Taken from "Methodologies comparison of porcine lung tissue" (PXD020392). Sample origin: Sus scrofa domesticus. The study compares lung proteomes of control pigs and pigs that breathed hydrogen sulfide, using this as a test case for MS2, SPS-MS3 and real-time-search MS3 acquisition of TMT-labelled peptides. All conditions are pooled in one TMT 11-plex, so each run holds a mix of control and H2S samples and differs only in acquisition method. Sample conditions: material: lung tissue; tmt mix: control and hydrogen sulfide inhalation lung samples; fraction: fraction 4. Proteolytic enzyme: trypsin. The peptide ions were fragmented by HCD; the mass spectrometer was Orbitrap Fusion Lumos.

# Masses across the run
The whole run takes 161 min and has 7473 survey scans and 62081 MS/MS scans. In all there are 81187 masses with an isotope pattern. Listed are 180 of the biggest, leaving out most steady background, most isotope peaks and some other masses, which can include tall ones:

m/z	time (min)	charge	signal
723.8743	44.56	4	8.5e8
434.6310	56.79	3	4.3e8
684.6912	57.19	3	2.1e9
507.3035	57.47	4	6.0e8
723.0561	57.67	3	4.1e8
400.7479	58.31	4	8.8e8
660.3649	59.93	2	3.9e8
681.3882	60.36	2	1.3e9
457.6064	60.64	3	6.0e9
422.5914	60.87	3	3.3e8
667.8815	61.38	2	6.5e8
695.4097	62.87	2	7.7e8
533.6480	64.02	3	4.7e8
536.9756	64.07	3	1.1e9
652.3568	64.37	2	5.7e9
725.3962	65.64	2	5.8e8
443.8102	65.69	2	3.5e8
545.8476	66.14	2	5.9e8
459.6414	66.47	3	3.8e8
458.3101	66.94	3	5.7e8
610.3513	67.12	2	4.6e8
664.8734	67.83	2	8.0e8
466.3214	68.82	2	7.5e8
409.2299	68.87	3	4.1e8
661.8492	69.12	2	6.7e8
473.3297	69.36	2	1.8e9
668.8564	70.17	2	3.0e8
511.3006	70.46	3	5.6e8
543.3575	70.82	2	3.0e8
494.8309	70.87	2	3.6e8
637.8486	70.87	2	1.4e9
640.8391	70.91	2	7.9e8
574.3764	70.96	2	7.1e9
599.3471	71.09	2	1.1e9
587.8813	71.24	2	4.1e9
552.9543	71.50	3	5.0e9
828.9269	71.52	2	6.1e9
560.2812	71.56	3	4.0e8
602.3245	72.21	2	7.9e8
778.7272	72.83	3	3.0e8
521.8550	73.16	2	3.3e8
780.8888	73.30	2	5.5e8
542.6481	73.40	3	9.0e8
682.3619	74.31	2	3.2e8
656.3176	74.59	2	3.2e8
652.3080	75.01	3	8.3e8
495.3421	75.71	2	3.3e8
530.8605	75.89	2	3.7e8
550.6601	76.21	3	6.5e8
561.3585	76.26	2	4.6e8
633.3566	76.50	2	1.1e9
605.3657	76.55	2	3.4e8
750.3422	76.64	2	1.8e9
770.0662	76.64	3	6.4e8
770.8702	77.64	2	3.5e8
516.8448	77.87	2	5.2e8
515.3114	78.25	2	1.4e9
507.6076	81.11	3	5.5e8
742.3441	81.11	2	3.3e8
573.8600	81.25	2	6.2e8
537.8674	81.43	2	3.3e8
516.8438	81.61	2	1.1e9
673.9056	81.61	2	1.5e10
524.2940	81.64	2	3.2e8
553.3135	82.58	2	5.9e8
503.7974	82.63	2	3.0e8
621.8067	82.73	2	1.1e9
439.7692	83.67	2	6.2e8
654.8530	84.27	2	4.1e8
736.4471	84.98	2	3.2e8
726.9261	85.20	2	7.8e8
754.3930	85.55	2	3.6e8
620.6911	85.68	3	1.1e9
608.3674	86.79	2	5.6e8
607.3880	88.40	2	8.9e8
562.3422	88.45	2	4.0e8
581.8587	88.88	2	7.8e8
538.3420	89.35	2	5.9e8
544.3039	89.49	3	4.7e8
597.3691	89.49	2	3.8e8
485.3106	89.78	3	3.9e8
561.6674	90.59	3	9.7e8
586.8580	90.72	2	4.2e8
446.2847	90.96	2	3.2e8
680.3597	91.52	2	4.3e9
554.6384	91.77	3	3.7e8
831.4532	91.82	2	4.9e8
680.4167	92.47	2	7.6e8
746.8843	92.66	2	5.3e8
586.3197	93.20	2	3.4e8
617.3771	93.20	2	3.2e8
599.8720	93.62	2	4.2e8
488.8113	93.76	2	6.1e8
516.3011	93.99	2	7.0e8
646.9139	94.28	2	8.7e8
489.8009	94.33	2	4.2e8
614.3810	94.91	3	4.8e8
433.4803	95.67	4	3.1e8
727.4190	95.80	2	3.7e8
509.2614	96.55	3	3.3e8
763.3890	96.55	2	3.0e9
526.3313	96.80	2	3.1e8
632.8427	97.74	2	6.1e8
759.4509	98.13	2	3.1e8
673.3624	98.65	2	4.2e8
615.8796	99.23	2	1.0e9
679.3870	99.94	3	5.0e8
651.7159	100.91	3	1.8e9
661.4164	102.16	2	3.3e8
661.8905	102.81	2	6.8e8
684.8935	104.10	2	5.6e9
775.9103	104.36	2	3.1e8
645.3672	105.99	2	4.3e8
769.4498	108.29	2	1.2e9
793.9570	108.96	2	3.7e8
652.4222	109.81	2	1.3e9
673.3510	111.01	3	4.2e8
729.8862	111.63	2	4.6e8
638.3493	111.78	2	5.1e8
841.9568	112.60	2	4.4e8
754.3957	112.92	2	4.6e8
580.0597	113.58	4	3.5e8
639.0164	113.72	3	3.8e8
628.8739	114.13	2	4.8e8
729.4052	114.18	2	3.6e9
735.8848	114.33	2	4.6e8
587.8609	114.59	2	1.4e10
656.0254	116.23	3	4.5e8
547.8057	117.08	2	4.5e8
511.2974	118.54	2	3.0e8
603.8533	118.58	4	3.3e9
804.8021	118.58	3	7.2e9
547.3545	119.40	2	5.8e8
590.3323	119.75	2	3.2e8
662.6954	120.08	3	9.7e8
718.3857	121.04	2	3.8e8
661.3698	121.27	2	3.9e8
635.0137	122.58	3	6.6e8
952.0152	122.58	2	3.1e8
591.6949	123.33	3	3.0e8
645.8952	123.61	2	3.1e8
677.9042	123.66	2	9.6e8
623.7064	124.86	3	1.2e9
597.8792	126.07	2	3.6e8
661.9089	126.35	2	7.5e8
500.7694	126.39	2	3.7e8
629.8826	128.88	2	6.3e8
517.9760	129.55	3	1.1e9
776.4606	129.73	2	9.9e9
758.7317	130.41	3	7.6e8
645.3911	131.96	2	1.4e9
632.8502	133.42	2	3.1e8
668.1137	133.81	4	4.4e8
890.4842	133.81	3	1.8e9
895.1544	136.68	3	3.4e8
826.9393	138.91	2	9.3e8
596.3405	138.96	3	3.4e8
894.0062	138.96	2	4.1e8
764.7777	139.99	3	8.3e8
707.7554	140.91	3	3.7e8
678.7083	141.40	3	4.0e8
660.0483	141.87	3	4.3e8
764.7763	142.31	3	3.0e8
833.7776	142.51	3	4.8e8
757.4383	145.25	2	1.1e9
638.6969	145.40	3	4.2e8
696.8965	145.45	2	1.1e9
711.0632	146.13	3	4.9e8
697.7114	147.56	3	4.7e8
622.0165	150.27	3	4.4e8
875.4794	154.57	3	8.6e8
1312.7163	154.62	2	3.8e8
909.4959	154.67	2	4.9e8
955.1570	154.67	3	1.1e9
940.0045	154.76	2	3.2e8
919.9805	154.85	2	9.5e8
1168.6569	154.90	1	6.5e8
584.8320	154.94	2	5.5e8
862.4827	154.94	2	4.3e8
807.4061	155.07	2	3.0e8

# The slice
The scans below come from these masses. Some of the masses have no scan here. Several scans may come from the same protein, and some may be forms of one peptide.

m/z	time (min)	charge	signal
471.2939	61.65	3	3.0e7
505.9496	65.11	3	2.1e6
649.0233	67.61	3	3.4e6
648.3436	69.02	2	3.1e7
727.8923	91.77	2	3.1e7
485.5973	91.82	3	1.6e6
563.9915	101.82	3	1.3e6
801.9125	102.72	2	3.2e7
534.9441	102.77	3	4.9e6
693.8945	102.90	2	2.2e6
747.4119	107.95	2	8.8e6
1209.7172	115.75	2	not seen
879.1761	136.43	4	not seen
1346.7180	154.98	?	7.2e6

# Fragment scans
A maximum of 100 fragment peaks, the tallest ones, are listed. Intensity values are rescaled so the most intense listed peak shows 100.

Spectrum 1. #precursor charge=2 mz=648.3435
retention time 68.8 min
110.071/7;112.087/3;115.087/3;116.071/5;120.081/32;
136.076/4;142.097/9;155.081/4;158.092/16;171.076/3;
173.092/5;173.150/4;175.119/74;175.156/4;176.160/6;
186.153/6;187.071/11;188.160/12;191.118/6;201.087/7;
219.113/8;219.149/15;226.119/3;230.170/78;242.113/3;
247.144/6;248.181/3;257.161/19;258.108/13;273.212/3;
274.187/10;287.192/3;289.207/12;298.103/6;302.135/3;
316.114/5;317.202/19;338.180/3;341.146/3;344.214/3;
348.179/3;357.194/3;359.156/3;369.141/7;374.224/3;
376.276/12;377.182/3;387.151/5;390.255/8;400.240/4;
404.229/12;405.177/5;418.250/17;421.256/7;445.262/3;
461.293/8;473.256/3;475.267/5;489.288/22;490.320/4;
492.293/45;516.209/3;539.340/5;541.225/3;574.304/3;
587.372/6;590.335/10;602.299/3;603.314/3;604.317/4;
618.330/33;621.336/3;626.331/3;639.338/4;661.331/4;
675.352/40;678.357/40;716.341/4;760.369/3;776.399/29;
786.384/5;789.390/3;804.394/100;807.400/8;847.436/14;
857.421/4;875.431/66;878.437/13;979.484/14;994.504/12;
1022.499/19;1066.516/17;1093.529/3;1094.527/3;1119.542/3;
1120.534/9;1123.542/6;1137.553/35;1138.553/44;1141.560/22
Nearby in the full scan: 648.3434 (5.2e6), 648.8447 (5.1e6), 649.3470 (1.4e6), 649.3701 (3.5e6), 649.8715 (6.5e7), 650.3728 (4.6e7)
Explained peaks: 175.119 (y1+), 274.187 (y2+), 421.256 (y3+), 492.293 (y4+), 621.336 (y5+), 678.357 (y6+), 807.400 (y7+), 878.437 (y8+), 979.484 (y9+), 317.202 (b1+), 418.250 (b2+), 489.288 (b3+), 618.330 (b4+), 675.352 (b5+), 804.394 (b6+), 875.431 (b7+), 1022.499 (b8+), 158.092 (y1-NH3+), 257.161 (y2-NH3+), 404.229 (y3-NH3+), 475.267 (y4-NH3+), 661.331 (y6-NH3+), 789.390 (y7-H2O+), 400.240 (b2-H2O+), 786.384 (b6-H2O+), 857.421 (b7-H2O+), 289.207 (a1+), 390.255 (a2+), 461.293 (a3+), 590.335 (a4+), 776.399 (a6+), 847.436 (a7+), 994.504 (a8+), 639.338 (precursor-H2O++), 155.081 (TA-H2O internal), 173.092 (TA internal), 187.071 (EG internal), 191.118 (AF-CO internal), 201.087 (AE internal), 219.113 (AF internal), 219.149 (FV-CO internal), 247.144 (FV internal), 258.108 (AEG internal), 298.103 (EGE-H2O internal), 302.135 (TAE internal), 316.114 (EGE internal), 359.156 (TAEG internal), 387.151 (AEGE internal), 405.177 (GEAF internal), 112.087 (Imm-R-NH3), 120.081 (Imm-F), 230.170 (whole tag)
ID: [TMT6plex]-STAEGEAFVR - 0.99

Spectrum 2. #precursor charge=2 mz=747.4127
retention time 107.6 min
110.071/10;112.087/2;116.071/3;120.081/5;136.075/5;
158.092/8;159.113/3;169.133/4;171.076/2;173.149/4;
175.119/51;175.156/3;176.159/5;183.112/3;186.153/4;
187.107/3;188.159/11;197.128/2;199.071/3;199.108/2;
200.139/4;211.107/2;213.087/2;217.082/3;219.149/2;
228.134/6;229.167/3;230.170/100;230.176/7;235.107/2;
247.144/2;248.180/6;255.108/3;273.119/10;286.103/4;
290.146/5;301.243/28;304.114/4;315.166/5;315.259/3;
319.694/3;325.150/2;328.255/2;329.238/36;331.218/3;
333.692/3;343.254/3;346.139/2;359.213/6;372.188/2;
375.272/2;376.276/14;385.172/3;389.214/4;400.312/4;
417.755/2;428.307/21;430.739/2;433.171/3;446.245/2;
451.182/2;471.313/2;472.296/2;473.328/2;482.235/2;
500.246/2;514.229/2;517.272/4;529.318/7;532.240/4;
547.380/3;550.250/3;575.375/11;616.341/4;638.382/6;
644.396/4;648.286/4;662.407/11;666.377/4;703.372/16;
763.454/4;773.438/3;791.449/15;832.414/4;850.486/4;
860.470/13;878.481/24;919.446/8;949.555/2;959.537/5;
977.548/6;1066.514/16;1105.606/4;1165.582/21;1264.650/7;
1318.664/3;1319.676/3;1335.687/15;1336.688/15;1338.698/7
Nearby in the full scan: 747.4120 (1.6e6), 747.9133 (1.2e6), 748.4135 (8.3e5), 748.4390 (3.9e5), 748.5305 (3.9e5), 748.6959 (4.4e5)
Explained peaks: 175.119 (y1+), 290.146 (y2+), 389.214 (y3+), 517.272 (y4+), 616.341 (y5+), 703.372 (y6+), 832.414 (y7+), 919.446 (y8+), 1066.514 (y9+), 1165.582 (y10+), 329.238 (b1+), 428.307 (b2+), 575.375 (b3+), 662.407 (b4+), 791.449 (b5+), 878.481 (b6+), 977.548 (b7+), 1105.606 (b8+), 158.092 (y1-NH3+), 273.119 (y2-NH3+), 372.188 (y3-NH3+), 500.246 (y4-NH3+), 644.396 (b4-H2O+), 773.438 (b5-H2O+), 860.470 (b6-H2O+), 959.537 (b7-H2O+), 301.243 (a1+), 400.312 (a2+), 547.380 (a3+), 763.454 (a5+), 850.486 (a6+), 949.555 (a7+), 159.113 (SV-CO internal), 187.107 (SV internal), 199.071 (SE-H2O internal), 200.139 (VQ-CO internal), 217.082 (SE internal), 219.149 (VF-CO internal), 228.134 (VQ internal), 235.107 (FS internal), 247.144 (VF internal), 286.103 (SES-H2O internal), 304.114 (SES internal), 315.166 (SVQ internal), 451.182 (FSES internal), 112.087 (Imm-R-NH3), 120.081 (Imm-F), 230.170 (whole tag)
ID: [TMT6plex]-VVFSESVQVDR - 0.99

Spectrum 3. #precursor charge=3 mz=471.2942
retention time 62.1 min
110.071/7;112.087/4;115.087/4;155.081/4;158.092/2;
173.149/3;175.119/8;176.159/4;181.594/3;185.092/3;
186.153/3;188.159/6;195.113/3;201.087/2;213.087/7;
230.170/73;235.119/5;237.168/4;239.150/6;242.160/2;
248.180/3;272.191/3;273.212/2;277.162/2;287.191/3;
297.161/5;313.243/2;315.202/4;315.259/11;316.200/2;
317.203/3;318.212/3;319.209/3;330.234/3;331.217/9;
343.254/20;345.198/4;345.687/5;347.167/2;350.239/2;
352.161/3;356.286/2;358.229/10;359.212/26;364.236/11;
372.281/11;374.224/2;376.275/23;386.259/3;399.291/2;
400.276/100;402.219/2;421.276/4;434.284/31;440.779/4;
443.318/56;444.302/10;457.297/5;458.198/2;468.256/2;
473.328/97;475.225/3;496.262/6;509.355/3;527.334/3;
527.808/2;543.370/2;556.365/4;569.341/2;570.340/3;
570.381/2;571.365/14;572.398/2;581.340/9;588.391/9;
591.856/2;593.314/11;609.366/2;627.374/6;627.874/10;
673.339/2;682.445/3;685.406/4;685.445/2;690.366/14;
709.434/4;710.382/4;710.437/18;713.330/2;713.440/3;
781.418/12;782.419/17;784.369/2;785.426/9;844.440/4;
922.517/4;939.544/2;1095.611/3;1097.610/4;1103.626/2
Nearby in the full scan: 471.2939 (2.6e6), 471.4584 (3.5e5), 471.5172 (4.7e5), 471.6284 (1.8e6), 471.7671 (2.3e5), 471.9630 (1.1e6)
Explained peaks: 376.275 (y1+), 473.328 (y2+), 237.168 (y2++), 685.406 (y4+), 527.334 (y7++), 359.212 (b1+), 571.365 (b3+), 364.236 (b4++), 939.544 (b6+), 570.340 (y3-H2O+), 710.437 (b4-NH3+), 922.517 (b6-NH3+), 331.217 (a1+), 444.302 (a2+), 543.370 (a3+), 468.256 (VRPD internal), 112.087 (Imm-R-NH3), 230.170 (whole tag)
ID: [TMT6plex]-EIVRPDPK[TMT6plex] - 0.98

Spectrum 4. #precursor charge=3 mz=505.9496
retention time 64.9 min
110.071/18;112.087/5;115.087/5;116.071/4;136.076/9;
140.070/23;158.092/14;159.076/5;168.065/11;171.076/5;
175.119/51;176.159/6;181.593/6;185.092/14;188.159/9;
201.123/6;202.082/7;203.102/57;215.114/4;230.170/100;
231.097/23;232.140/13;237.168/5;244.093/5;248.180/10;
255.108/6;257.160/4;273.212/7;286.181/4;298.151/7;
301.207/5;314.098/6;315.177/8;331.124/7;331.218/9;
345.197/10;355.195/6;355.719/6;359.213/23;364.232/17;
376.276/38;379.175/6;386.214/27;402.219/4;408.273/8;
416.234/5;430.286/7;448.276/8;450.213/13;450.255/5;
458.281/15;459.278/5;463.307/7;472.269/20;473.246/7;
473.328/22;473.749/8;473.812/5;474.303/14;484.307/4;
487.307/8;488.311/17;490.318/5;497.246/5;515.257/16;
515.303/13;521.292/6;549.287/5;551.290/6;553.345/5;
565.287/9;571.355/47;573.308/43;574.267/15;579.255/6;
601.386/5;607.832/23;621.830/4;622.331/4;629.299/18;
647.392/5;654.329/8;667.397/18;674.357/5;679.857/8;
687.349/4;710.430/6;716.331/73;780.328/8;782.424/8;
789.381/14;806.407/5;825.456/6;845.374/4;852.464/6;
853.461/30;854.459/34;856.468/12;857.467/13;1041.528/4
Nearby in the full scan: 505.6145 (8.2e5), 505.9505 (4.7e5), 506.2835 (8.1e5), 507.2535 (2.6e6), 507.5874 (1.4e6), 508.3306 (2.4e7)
Explained peaks: 175.119 (y1+), 474.303 (y4+), 571.355 (y5+), 286.181 (y5++), 364.232 (y6++), 472.269 (y8++), 359.213 (b1+), 458.281 (b2+), 573.308 (b3+), 674.357 (b4+), 789.381 (b5+), 473.246 (b6++), 565.287 (b8++), 621.830 (b9++), 158.092 (y1-NH3+), 257.160 (y2-NH3+), 553.345 (y5-H2O+), 710.430 (y6-NH3+), 355.719 (y6-NH3++), 825.456 (y7-NH3+), 1041.528 (y9-NH3+), 331.218 (a1+), 430.286 (a2+), 112.087 (Imm-R-NH3), 230.170 (whole tag), 473.749 (b6++ isotope), 622.331 (b9++ isotope)
ID: [TMT6plex]-EVDTDRPSLVR - 0.99

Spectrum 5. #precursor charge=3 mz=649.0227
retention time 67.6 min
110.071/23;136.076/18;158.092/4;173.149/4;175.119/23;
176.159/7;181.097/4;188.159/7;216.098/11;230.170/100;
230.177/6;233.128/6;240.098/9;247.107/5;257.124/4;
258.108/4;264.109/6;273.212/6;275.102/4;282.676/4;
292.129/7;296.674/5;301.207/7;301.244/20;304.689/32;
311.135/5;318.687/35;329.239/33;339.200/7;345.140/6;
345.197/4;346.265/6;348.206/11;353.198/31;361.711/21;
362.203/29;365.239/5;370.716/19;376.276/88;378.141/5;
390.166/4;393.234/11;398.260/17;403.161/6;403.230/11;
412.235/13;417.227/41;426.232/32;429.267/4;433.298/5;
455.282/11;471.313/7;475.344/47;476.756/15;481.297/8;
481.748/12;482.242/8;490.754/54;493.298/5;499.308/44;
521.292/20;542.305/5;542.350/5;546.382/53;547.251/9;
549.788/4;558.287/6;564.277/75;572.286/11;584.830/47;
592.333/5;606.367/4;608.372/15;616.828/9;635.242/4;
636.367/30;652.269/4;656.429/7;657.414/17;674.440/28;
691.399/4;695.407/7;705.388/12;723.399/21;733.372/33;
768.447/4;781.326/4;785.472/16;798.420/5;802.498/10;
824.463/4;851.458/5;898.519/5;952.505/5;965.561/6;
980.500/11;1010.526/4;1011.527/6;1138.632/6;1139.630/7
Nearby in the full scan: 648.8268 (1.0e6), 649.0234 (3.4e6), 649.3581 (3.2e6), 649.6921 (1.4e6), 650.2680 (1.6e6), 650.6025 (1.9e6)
Explained peaks: 376.276 (y1+), 475.344 (y2+), 546.382 (y3+), 674.440 (y4+), 802.498 (y5+), 965.561 (y6+), 329.239 (b1+), 398.260 (b2+), 499.308 (b3+), 636.367 (b4+), 318.687 (b4++), 723.399 (b5+), 362.203 (b5++), 851.458 (b6+), 426.232 (b6++), 980.500 (b7+), 490.754 (b7++), 572.286 (b8++), 656.429 (y4-H2O+), 657.414 (y4-NH3+), 785.472 (y5-NH3+), 481.297 (b3-H2O+), 705.388 (b5-H2O+), 353.198 (b5-H2O++), 417.227 (b6-H2O++), 481.748 (b7-H2O++), 482.242 (b7-NH3++), 301.244 (a1+), 471.313 (a3+), 608.372 (a4+), 695.407 (a5+), 952.505 (a7+), 216.098 (SQ internal), 240.098 (QE-H2O internal), 257.124 (QQ internal), 258.108 (QE internal), 292.129 (YQ internal), 345.140 (SQE internal), 110.071 (Imm-H), 136.076 (Imm-Y), 230.170 (whole tag)
ID: [TMT6plex]-VS[Dehydrated]THSQEYQQAVK[TMT6plex] - 0.85; else [TMT6plex]-VST[Dehydrated]HSQEYQQAVK[TMT6plex] - 0.05

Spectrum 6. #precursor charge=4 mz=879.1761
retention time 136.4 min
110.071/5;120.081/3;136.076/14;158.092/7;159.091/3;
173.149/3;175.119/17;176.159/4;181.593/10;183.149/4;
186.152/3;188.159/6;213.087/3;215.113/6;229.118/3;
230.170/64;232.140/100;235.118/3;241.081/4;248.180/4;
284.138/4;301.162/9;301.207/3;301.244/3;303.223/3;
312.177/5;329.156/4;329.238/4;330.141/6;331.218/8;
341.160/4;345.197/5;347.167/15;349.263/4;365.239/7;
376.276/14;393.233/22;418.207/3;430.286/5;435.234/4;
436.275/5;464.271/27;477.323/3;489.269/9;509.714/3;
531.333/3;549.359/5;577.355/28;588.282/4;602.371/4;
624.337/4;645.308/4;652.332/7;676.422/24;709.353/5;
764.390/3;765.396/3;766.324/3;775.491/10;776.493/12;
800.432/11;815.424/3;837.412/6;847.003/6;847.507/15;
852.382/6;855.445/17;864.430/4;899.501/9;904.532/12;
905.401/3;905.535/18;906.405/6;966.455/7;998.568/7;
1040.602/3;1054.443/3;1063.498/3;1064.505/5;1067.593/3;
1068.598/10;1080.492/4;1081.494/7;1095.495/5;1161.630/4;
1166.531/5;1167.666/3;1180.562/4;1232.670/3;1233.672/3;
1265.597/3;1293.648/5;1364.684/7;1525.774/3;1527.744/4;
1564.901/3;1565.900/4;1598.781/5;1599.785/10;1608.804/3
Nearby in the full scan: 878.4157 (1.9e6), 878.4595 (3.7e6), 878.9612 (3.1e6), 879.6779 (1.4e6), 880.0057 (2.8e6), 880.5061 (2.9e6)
Explained peaks: 175.119 (y1+), 312.177 (y2+), 645.308 (y5+), 855.445 (y7+), 1608.804 (y14+), 329.238 (b1+), 489.269 (b2+), 652.332 (b3+), 709.353 (b4+), 837.412 (b5+), 966.455 (b6+), 1095.495 (b7+), 1166.531 (b8+), 1265.597 (b9+), 158.092 (y1-NH3+), 864.430 (y15-H2O++), 301.244 (a1+), 624.337 (a3+), 110.071 (Imm-H), 120.081 (Imm-F), 136.076 (Imm-Y), 159.091 (Imm-W), 230.170 (whole tag)
ID: [TMT6plex]-VC[Carbamidomethyl]YGQEEAVGPWYHPSAQEIQPLFGEHR - 0.99
Another precursor seems to contribute: [TMT6plex]-YALVVEYVNEDGR [z=2] - 232.140 (y2+), 347.167 (y3+), 464.271 (b2+), 577.355 (b3+), 676.422 (b4+), 775.491 (b5+), 852.382 (y7+), 904.532 (b6+), 1067.593 (b7+), 1080.492 (y9+)

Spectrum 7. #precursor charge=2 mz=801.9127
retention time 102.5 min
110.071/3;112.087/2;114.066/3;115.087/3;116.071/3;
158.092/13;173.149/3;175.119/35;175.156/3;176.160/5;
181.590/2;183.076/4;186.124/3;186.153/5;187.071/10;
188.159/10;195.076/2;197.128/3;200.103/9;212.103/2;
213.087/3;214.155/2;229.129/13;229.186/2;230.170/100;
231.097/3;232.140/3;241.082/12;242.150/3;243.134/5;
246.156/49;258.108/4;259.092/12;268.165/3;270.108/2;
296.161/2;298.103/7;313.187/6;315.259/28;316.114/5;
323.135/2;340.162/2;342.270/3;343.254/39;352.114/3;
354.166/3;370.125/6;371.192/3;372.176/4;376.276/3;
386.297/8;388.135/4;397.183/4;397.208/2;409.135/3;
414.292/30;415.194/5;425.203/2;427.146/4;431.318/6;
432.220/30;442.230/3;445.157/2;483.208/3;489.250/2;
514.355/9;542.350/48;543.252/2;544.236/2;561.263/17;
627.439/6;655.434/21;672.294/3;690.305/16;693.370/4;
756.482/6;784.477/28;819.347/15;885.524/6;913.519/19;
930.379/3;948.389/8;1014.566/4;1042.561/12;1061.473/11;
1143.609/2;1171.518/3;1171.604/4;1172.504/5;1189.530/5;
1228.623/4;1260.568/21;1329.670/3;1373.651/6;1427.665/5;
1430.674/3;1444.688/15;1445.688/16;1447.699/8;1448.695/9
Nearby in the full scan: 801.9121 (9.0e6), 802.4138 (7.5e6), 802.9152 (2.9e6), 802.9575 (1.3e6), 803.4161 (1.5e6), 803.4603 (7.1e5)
Explained peaks: 175.119 (y1+), 246.156 (y2+), 432.220 (y4+), 561.263 (y5+), 690.305 (y6+), 819.347 (y7+), 948.389 (y8+), 1061.473 (y9+), 1189.530 (y10+), 1260.568 (y11+), 343.254 (b1+), 414.292 (b2+), 542.350 (b3+), 655.434 (b4+), 784.477 (b5+), 913.519 (b6+), 1042.561 (b7+), 1171.604 (b8+), 1228.623 (b9+), 158.092 (y1-NH3+), 229.129 (y2-NH3+), 415.194 (y4-NH3+), 543.252 (y5-H2O+), 544.236 (y5-NH3+), 672.294 (y6-H2O+), 930.379 (y8-H2O+), 1171.518 (y10-H2O+), 1172.504 (y10-NH3+), 315.259 (a1+), 386.297 (a2+), 514.355 (a3+), 627.439 (a4+), 756.482 (a5+), 885.524 (a6+), 1014.566 (a7+), 1143.609 (a8+), 187.071 (EG internal), 200.103 (AQ internal), 214.155 (QL-CO internal), 231.097 (EE-CO internal), 241.082 (EE-H2O internal), 242.150 (QL internal), 243.134 (LE internal), 258.108 (GEA internal), 259.092 (EE internal), 298.103 (EEG-H2O internal), 313.187 (AQL internal), 316.114 (EEG internal), 354.166 (LEE-H2O internal), 370.125 (EEE-H2O internal), 371.192 (QLE internal), 372.176 (LEE internal), 388.135 (EEE internal), 442.230 (AQLE internal), 445.157 (EEEG internal), 112.087 (Imm-R-NH3), 230.170 (whole tag)
ID: [TMT6plex]-LAQLEEEEGEAR - 0.99

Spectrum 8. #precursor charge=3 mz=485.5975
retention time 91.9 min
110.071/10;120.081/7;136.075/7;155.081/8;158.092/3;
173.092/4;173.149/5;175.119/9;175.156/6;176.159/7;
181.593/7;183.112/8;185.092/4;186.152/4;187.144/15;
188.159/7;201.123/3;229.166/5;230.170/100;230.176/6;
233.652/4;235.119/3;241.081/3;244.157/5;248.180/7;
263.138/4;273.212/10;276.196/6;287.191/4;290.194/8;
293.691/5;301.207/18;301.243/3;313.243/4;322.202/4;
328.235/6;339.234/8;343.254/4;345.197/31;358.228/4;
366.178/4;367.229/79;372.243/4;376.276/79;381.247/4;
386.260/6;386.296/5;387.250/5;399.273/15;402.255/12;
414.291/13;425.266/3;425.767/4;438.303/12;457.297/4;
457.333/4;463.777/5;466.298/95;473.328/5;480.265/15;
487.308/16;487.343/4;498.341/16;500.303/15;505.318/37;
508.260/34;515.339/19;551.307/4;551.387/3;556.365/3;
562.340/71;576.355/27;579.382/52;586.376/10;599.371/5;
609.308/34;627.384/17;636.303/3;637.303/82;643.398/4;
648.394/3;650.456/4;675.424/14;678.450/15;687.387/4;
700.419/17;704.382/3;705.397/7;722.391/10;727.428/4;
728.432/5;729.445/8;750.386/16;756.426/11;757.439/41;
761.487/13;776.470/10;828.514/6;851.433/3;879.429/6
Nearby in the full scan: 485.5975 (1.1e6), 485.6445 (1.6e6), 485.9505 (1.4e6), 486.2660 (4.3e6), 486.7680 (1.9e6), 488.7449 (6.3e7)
Explained peaks: 376.276 (y1+), 505.318 (y2+), 576.355 (y3+), 705.397 (y4+), 345.197 (b1+), 508.260 (b2+), 637.303 (b3+), 750.386 (b4+), 879.429 (b5+), 487.308 (y2-H2O+), 244.157 (y2-H2O++), 687.387 (y4-H2O+), 480.265 (a2+), 609.308 (a3+), 722.391 (a4+), 851.433 (a5+), 136.075 (Imm-Y), 230.170 (whole tag)
ID: [TMT6plex]-DYELEAEK[TMT6plex] - 0.99

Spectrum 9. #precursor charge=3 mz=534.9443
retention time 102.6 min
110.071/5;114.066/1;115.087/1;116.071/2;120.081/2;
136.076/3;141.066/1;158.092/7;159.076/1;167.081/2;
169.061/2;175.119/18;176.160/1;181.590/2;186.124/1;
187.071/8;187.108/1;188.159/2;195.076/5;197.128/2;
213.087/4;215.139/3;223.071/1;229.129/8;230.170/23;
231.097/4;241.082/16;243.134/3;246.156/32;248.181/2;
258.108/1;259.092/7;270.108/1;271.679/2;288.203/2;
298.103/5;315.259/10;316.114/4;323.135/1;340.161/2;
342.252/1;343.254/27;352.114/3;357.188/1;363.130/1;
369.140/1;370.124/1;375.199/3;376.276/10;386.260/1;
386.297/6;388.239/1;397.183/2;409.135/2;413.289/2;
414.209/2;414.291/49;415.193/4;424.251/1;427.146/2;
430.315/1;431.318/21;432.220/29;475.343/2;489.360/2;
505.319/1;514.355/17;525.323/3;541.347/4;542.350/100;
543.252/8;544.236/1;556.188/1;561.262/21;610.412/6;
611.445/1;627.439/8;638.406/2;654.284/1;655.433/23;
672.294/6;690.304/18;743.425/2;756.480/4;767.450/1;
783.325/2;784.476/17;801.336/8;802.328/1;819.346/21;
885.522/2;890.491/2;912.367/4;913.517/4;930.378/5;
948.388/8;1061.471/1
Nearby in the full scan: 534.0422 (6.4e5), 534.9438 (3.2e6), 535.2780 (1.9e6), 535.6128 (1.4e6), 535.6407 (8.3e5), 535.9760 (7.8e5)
Same neutral mass as scan 7, in a different charge state and at about the same time. Recurring here: scan 7's y1+, y2+, y4+, y5+, y6+, y7+, y8+ and y9+.
Explained peaks: 175.119 (y1+), 246.156 (y2+), 375.199 (y3+), 432.220 (y4+), 561.262 (y5+), 690.304 (y6+), 819.346 (y7+), 948.388 (y8+), 1061.471 (y9+), 397.183 (y10+++), 343.254 (b1+), 414.291 (b2+), 542.350 (b3+), 655.433 (b4+), 784.476 (b5+), 913.517 (b6+), 158.092 (y1-NH3+), 229.129 (y2-NH3+), 357.188 (y3-H2O+), 414.209 (y4-H2O+), 415.193 (y4-NH3+), 543.252 (y5-H2O+), 544.236 (y5-NH3+), 672.294 (y6-H2O+), 801.336 (y7-H2O+), 802.328 (y7-NH3+), 930.378 (y8-H2O+), 525.323 (b3-NH3+), 638.406 (b4-NH3+), 767.450 (b5-NH3+), 315.259 (a1+), 386.297 (a2+), 514.355 (a3+), 627.439 (a4+), 756.480 (a5+), 885.522 (a6+), 159.076 (EG-CO internal), 169.061 (EG-H2O internal), 187.071 (EG internal), 215.139 (LE-CO internal), 231.097 (EE-CO internal), 241.082 (EE-H2O internal), 243.134 (LE internal), 258.108 (GEA internal), 259.092 (EE internal), 298.103 (EEG-H2O internal), 316.114 (EEG internal), 230.170 (whole tag)
ID: [TMT6plex]-LAQLEEEEGEAR - 0.99

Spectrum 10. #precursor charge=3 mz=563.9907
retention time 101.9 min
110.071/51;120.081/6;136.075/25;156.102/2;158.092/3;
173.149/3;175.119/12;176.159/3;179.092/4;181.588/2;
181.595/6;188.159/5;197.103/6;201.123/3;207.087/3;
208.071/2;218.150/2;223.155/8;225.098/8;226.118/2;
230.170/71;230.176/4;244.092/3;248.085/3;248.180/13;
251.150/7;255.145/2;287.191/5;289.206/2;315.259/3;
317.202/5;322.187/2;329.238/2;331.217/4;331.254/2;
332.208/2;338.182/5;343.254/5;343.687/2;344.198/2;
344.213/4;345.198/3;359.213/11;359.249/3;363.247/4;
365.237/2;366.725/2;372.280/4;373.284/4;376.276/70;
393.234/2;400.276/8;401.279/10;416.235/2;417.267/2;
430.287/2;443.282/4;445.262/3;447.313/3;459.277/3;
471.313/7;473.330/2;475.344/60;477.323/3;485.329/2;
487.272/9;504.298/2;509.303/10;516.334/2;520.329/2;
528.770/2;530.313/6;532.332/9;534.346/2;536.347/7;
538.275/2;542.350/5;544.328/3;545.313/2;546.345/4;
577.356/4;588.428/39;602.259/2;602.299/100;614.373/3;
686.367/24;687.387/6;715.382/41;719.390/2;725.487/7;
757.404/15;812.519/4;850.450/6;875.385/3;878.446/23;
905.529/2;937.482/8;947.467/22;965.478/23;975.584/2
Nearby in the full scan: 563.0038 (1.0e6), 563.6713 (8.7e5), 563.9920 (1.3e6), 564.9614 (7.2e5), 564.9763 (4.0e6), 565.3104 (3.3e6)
Explained peaks: 376.276 (y1+), 475.344 (y2+), 588.428 (y3+), 725.487 (y4+), 363.247 (y4++), 812.519 (y5+), 975.584 (y6+), 359.213 (b1+), 487.272 (b2+), 602.299 (b3+), 715.382 (b4+), 878.446 (b5+), 965.478 (b6+), 359.249 (y1-NH3+), 947.467 (b6-H2O+), 331.217 (a1+), 459.277 (a2+), 687.387 (a4+), 850.450 (a5+), 937.482 (a6+), 197.103 (SH-CO internal), 207.087 (SH-H2O internal), 223.155 (HL-CO internal), 225.098 (SH internal), 244.092 (QD internal), 251.150 (HL internal), 338.182 (SHL internal), 110.071 (Imm-H), 136.075 (Imm-Y), 230.170 (whole tag)
ID: [TMT6plex]-EQDIYSHLVK[TMT6plex] - 0.99

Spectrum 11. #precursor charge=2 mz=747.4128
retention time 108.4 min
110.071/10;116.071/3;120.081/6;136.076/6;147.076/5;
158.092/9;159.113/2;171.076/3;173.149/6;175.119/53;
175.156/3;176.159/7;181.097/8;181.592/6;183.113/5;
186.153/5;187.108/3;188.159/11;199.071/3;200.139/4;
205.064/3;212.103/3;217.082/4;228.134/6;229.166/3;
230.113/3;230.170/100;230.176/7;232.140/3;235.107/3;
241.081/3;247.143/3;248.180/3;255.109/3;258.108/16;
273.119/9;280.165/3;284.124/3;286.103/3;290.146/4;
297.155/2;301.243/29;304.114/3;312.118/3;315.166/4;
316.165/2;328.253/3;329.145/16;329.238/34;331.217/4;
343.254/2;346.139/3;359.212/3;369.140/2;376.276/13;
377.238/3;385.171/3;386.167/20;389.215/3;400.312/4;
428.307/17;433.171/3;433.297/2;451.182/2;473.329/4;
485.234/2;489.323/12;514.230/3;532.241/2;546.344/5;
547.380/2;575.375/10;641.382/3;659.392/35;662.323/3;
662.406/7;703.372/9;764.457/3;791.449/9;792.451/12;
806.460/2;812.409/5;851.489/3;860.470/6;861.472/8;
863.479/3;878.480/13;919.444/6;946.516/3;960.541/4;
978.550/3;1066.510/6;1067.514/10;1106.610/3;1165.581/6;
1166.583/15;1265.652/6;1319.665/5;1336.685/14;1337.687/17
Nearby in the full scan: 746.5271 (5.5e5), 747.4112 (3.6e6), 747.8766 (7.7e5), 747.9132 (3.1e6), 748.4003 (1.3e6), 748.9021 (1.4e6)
Same precursor as scan 2. Recurring here: scan 2's b6+, y1+, y2+, y3+, y6+, y8+, y9+ and y10+.
Explained peaks: 175.119 (y1+), 290.146 (y2+), 389.215 (y3+), 703.372 (y6+), 919.444 (y8+), 1066.510 (y9+), 1165.581 (y10+), 329.238 (b1+), 428.307 (b2+), 575.375 (b3+), 662.406 (b4+), 791.449 (b5+), 878.480 (b6+), 158.092 (y1-NH3+), 273.119 (y2-NH3+), 860.470 (b6-H2O+), 301.243 (a1+), 400.312 (a2+), 547.380 (a3+), 286.103 (SES-H2O internal), 297.155 (SVQ-H2O internal), 304.114 (SES internal), 315.166 (SVQ internal), 451.182 (FSES internal), 120.081 (Imm-F), 230.170 (whole tag)
ID: [TMT6plex]-VVFSESVQVDR - 0.99

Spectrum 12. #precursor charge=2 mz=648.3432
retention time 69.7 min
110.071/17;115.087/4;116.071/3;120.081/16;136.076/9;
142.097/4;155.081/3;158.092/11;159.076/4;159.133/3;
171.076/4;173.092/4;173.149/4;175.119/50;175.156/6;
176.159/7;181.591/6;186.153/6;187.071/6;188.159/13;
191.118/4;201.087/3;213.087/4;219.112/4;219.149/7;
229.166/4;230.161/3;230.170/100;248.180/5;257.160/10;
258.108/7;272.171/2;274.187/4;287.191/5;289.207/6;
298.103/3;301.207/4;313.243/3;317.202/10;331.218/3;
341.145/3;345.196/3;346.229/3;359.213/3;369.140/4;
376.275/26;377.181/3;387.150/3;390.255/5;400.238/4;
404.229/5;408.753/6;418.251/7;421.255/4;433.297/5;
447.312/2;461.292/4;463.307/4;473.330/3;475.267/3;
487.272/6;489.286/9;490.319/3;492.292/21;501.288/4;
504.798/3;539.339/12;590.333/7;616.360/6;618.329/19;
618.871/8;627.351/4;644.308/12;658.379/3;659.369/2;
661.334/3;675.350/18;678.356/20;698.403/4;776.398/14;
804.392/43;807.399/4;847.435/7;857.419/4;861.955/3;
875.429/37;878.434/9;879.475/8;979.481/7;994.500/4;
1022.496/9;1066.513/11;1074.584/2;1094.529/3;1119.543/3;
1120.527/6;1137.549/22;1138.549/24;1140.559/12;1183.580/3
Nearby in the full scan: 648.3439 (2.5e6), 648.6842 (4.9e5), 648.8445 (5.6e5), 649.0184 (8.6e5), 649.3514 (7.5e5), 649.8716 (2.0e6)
The same precursor as scan 1. Shared peaks include that scan's y1+, y2+, y3+, y4+, y6+, y7+, y8+ and y9+.
Explained peaks: 175.119 (y1+), 274.187 (y2+), 421.255 (y3+), 492.292 (y4+), 678.356 (y6+), 807.399 (y7+), 878.434 (y8+), 979.481 (y9+), 317.202 (b1+), 418.251 (b2+), 489.286 (b3+), 618.329 (b4+), 675.350 (b5+), 804.392 (b6+), 875.429 (b7+), 1022.496 (b8+), 158.092 (y1-NH3+), 257.160 (y2-NH3+), 404.229 (y3-NH3+), 475.267 (y4-NH3+), 661.334 (y6-NH3+), 400.238 (b2-H2O+), 857.419 (b7-H2O+), 289.207 (a1+), 390.255 (a2+), 461.292 (a3+), 590.333 (a4+), 776.398 (a6+), 847.435 (a7+), 994.500 (a8+), 258.108 (AEG internal), 387.150 (AEGE internal), 120.081 (Imm-F), 230.170 (whole tag)
ID: [TMT6plex]-STAEGEAFVR - 0.99

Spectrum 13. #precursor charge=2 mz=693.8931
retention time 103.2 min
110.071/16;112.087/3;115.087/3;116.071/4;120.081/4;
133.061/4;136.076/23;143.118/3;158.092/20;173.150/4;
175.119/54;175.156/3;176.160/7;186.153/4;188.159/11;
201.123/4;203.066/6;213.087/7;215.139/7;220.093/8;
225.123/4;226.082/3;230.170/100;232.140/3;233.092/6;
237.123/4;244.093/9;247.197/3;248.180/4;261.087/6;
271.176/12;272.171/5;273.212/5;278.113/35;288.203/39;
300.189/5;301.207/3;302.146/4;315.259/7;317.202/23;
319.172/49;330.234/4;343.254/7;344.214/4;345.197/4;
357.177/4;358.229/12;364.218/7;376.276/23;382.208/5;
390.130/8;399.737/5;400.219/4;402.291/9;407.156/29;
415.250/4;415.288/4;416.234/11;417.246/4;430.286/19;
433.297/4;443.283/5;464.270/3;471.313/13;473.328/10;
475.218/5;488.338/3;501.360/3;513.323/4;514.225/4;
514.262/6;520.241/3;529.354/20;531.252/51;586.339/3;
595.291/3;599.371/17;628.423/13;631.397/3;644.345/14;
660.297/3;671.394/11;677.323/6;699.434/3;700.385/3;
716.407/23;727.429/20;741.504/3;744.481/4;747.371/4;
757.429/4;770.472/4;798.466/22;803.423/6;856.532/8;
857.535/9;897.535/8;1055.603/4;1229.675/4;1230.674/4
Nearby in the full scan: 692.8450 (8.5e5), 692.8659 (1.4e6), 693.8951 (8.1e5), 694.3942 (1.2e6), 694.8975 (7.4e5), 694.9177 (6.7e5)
Explained peaks: 175.119 (y1+), 232.140 (y2+), 319.172 (y3+), 531.252 (y5+), 317.202 (b1+), 430.286 (b2+), 529.354 (b3+), 628.423 (b4+), 741.504 (b5+), 856.532 (b6+), 158.092 (y1-NH3+), 302.146 (y3-NH3+), 514.225 (y5-NH3+), 402.291 (a2+), 501.360 (a3+), 112.087 (Imm-R-NH3), 230.170 (whole tag)
ID: [TMT6plex]-SIVVIDPDSGR - 0.99

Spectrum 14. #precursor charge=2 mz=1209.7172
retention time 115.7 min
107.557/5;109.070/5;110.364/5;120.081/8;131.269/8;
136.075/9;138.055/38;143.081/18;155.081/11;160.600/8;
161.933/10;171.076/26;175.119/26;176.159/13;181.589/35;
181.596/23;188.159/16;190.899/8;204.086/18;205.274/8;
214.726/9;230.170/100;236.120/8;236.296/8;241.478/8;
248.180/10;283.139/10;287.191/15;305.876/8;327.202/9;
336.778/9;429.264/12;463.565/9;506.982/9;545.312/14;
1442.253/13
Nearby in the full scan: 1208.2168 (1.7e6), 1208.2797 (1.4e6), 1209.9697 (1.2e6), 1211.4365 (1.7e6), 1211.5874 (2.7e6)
Explained peaks: nothing assigned
ID: unassigned

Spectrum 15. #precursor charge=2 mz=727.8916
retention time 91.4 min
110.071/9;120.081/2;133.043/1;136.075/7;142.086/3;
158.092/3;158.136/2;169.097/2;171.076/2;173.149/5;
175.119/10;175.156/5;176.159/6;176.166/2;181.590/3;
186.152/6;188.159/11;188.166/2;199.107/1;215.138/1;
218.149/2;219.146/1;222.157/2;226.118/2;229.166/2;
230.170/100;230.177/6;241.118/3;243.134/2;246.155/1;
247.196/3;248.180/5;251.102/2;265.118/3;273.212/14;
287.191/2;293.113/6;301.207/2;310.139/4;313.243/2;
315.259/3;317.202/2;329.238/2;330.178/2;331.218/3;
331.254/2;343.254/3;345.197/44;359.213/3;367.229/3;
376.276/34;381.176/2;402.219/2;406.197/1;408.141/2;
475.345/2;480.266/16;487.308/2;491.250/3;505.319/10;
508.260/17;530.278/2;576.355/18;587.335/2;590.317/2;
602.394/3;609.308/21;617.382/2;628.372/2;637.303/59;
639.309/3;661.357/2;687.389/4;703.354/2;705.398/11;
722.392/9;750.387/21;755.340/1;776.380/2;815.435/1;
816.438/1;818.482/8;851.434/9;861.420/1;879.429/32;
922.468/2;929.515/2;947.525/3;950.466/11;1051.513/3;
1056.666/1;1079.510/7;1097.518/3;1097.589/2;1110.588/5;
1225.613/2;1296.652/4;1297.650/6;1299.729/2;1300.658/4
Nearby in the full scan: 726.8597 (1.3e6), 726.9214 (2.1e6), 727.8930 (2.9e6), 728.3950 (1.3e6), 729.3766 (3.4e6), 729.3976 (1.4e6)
Same neutral mass as scan 8, in a different charge state and at about the same time. Shared peaks include that scan's b2+, b3+, b4+, b5+, y1+, y2+, y3+ and y4+.
Explained peaks: 376.276 (y1+), 505.319 (y2+), 576.355 (y3+), 705.398 (y4+), 818.482 (y5+), 947.525 (y6+), 1110.588 (y7+), 345.197 (b1+), 508.260 (b2+), 637.303 (b3+), 750.387 (b4+), 879.429 (b5+), 950.466 (b6+), 1079.510 (b7+), 487.308 (y2-H2O+), 687.389 (y4-H2O+), 929.515 (y6-H2O+), 861.420 (b5-H2O+), 317.202 (a1+), 480.266 (a2+), 609.308 (a3+), 722.392 (a4+), 851.434 (a5+), 922.468 (a6+), 1051.513 (a7+), 215.138 (EL-CO internal), 243.134 (EL internal), 265.118 (YE-CO internal), 293.113 (YE internal), 406.197 (YEL internal), 136.075 (Imm-Y), 230.170 (whole tag)
ID: [TMT6plex]-DYELEAEK[TMT6plex] - 0.99

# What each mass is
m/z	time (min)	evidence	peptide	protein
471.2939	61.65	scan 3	[TMT6plex]-EIVRPDPK[TMT6plex]	PPL
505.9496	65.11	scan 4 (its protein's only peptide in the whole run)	[TMT6plex]-EVDTDRPSLVR	EIF4ENIF1 (rests on one peptide)
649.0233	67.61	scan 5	[TMT6plex]-VS[Dehydrated]THSQEYQQAVK[TMT6plex] (site uncertain)	PPL
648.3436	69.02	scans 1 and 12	[TMT6plex]-STAEGEAFVR	PPL
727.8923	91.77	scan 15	[TMT6plex]-DYELEAEK[TMT6plex]	PPL
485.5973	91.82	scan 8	[TMT6plex]-DYELEAEK[TMT6plex]	PPL
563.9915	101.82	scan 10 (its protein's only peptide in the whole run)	[TMT6plex]-EQDIYSHLVK[TMT6plex]	CDK5RAP2 (rests on one peptide)
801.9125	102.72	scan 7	[TMT6plex]-LAQLEEEEGEAR	PPL
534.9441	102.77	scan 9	[TMT6plex]-LAQLEEEEGEAR	PPL
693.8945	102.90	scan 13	[TMT6plex]-SIVVIDPDSGR	PPL
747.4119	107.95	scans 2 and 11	[TMT6plex]-VVFSESVQVDR	PPL
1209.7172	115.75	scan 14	no label	-
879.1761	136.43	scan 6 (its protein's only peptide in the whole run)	[TMT6plex]-VC[Carbamidomethyl]YGQEEAVGPWYHPSAQEIQPLFGEHR	Cytosolic endo-beta-N-acetylglucosaminidase (A0A8D1BLP8) (rests on one peptide)
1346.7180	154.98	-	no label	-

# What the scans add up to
- Scans 1, 2, 3, 5, 7, 8, 9, 11, 12, 13 and 15: 7 peptides of Periplakin (PPL, F1RK90). These scans cover residues 736-745, 957-977, 1345-1352, 1596-1607, 1668-1678 and 1826-1836 of its 1925 residues.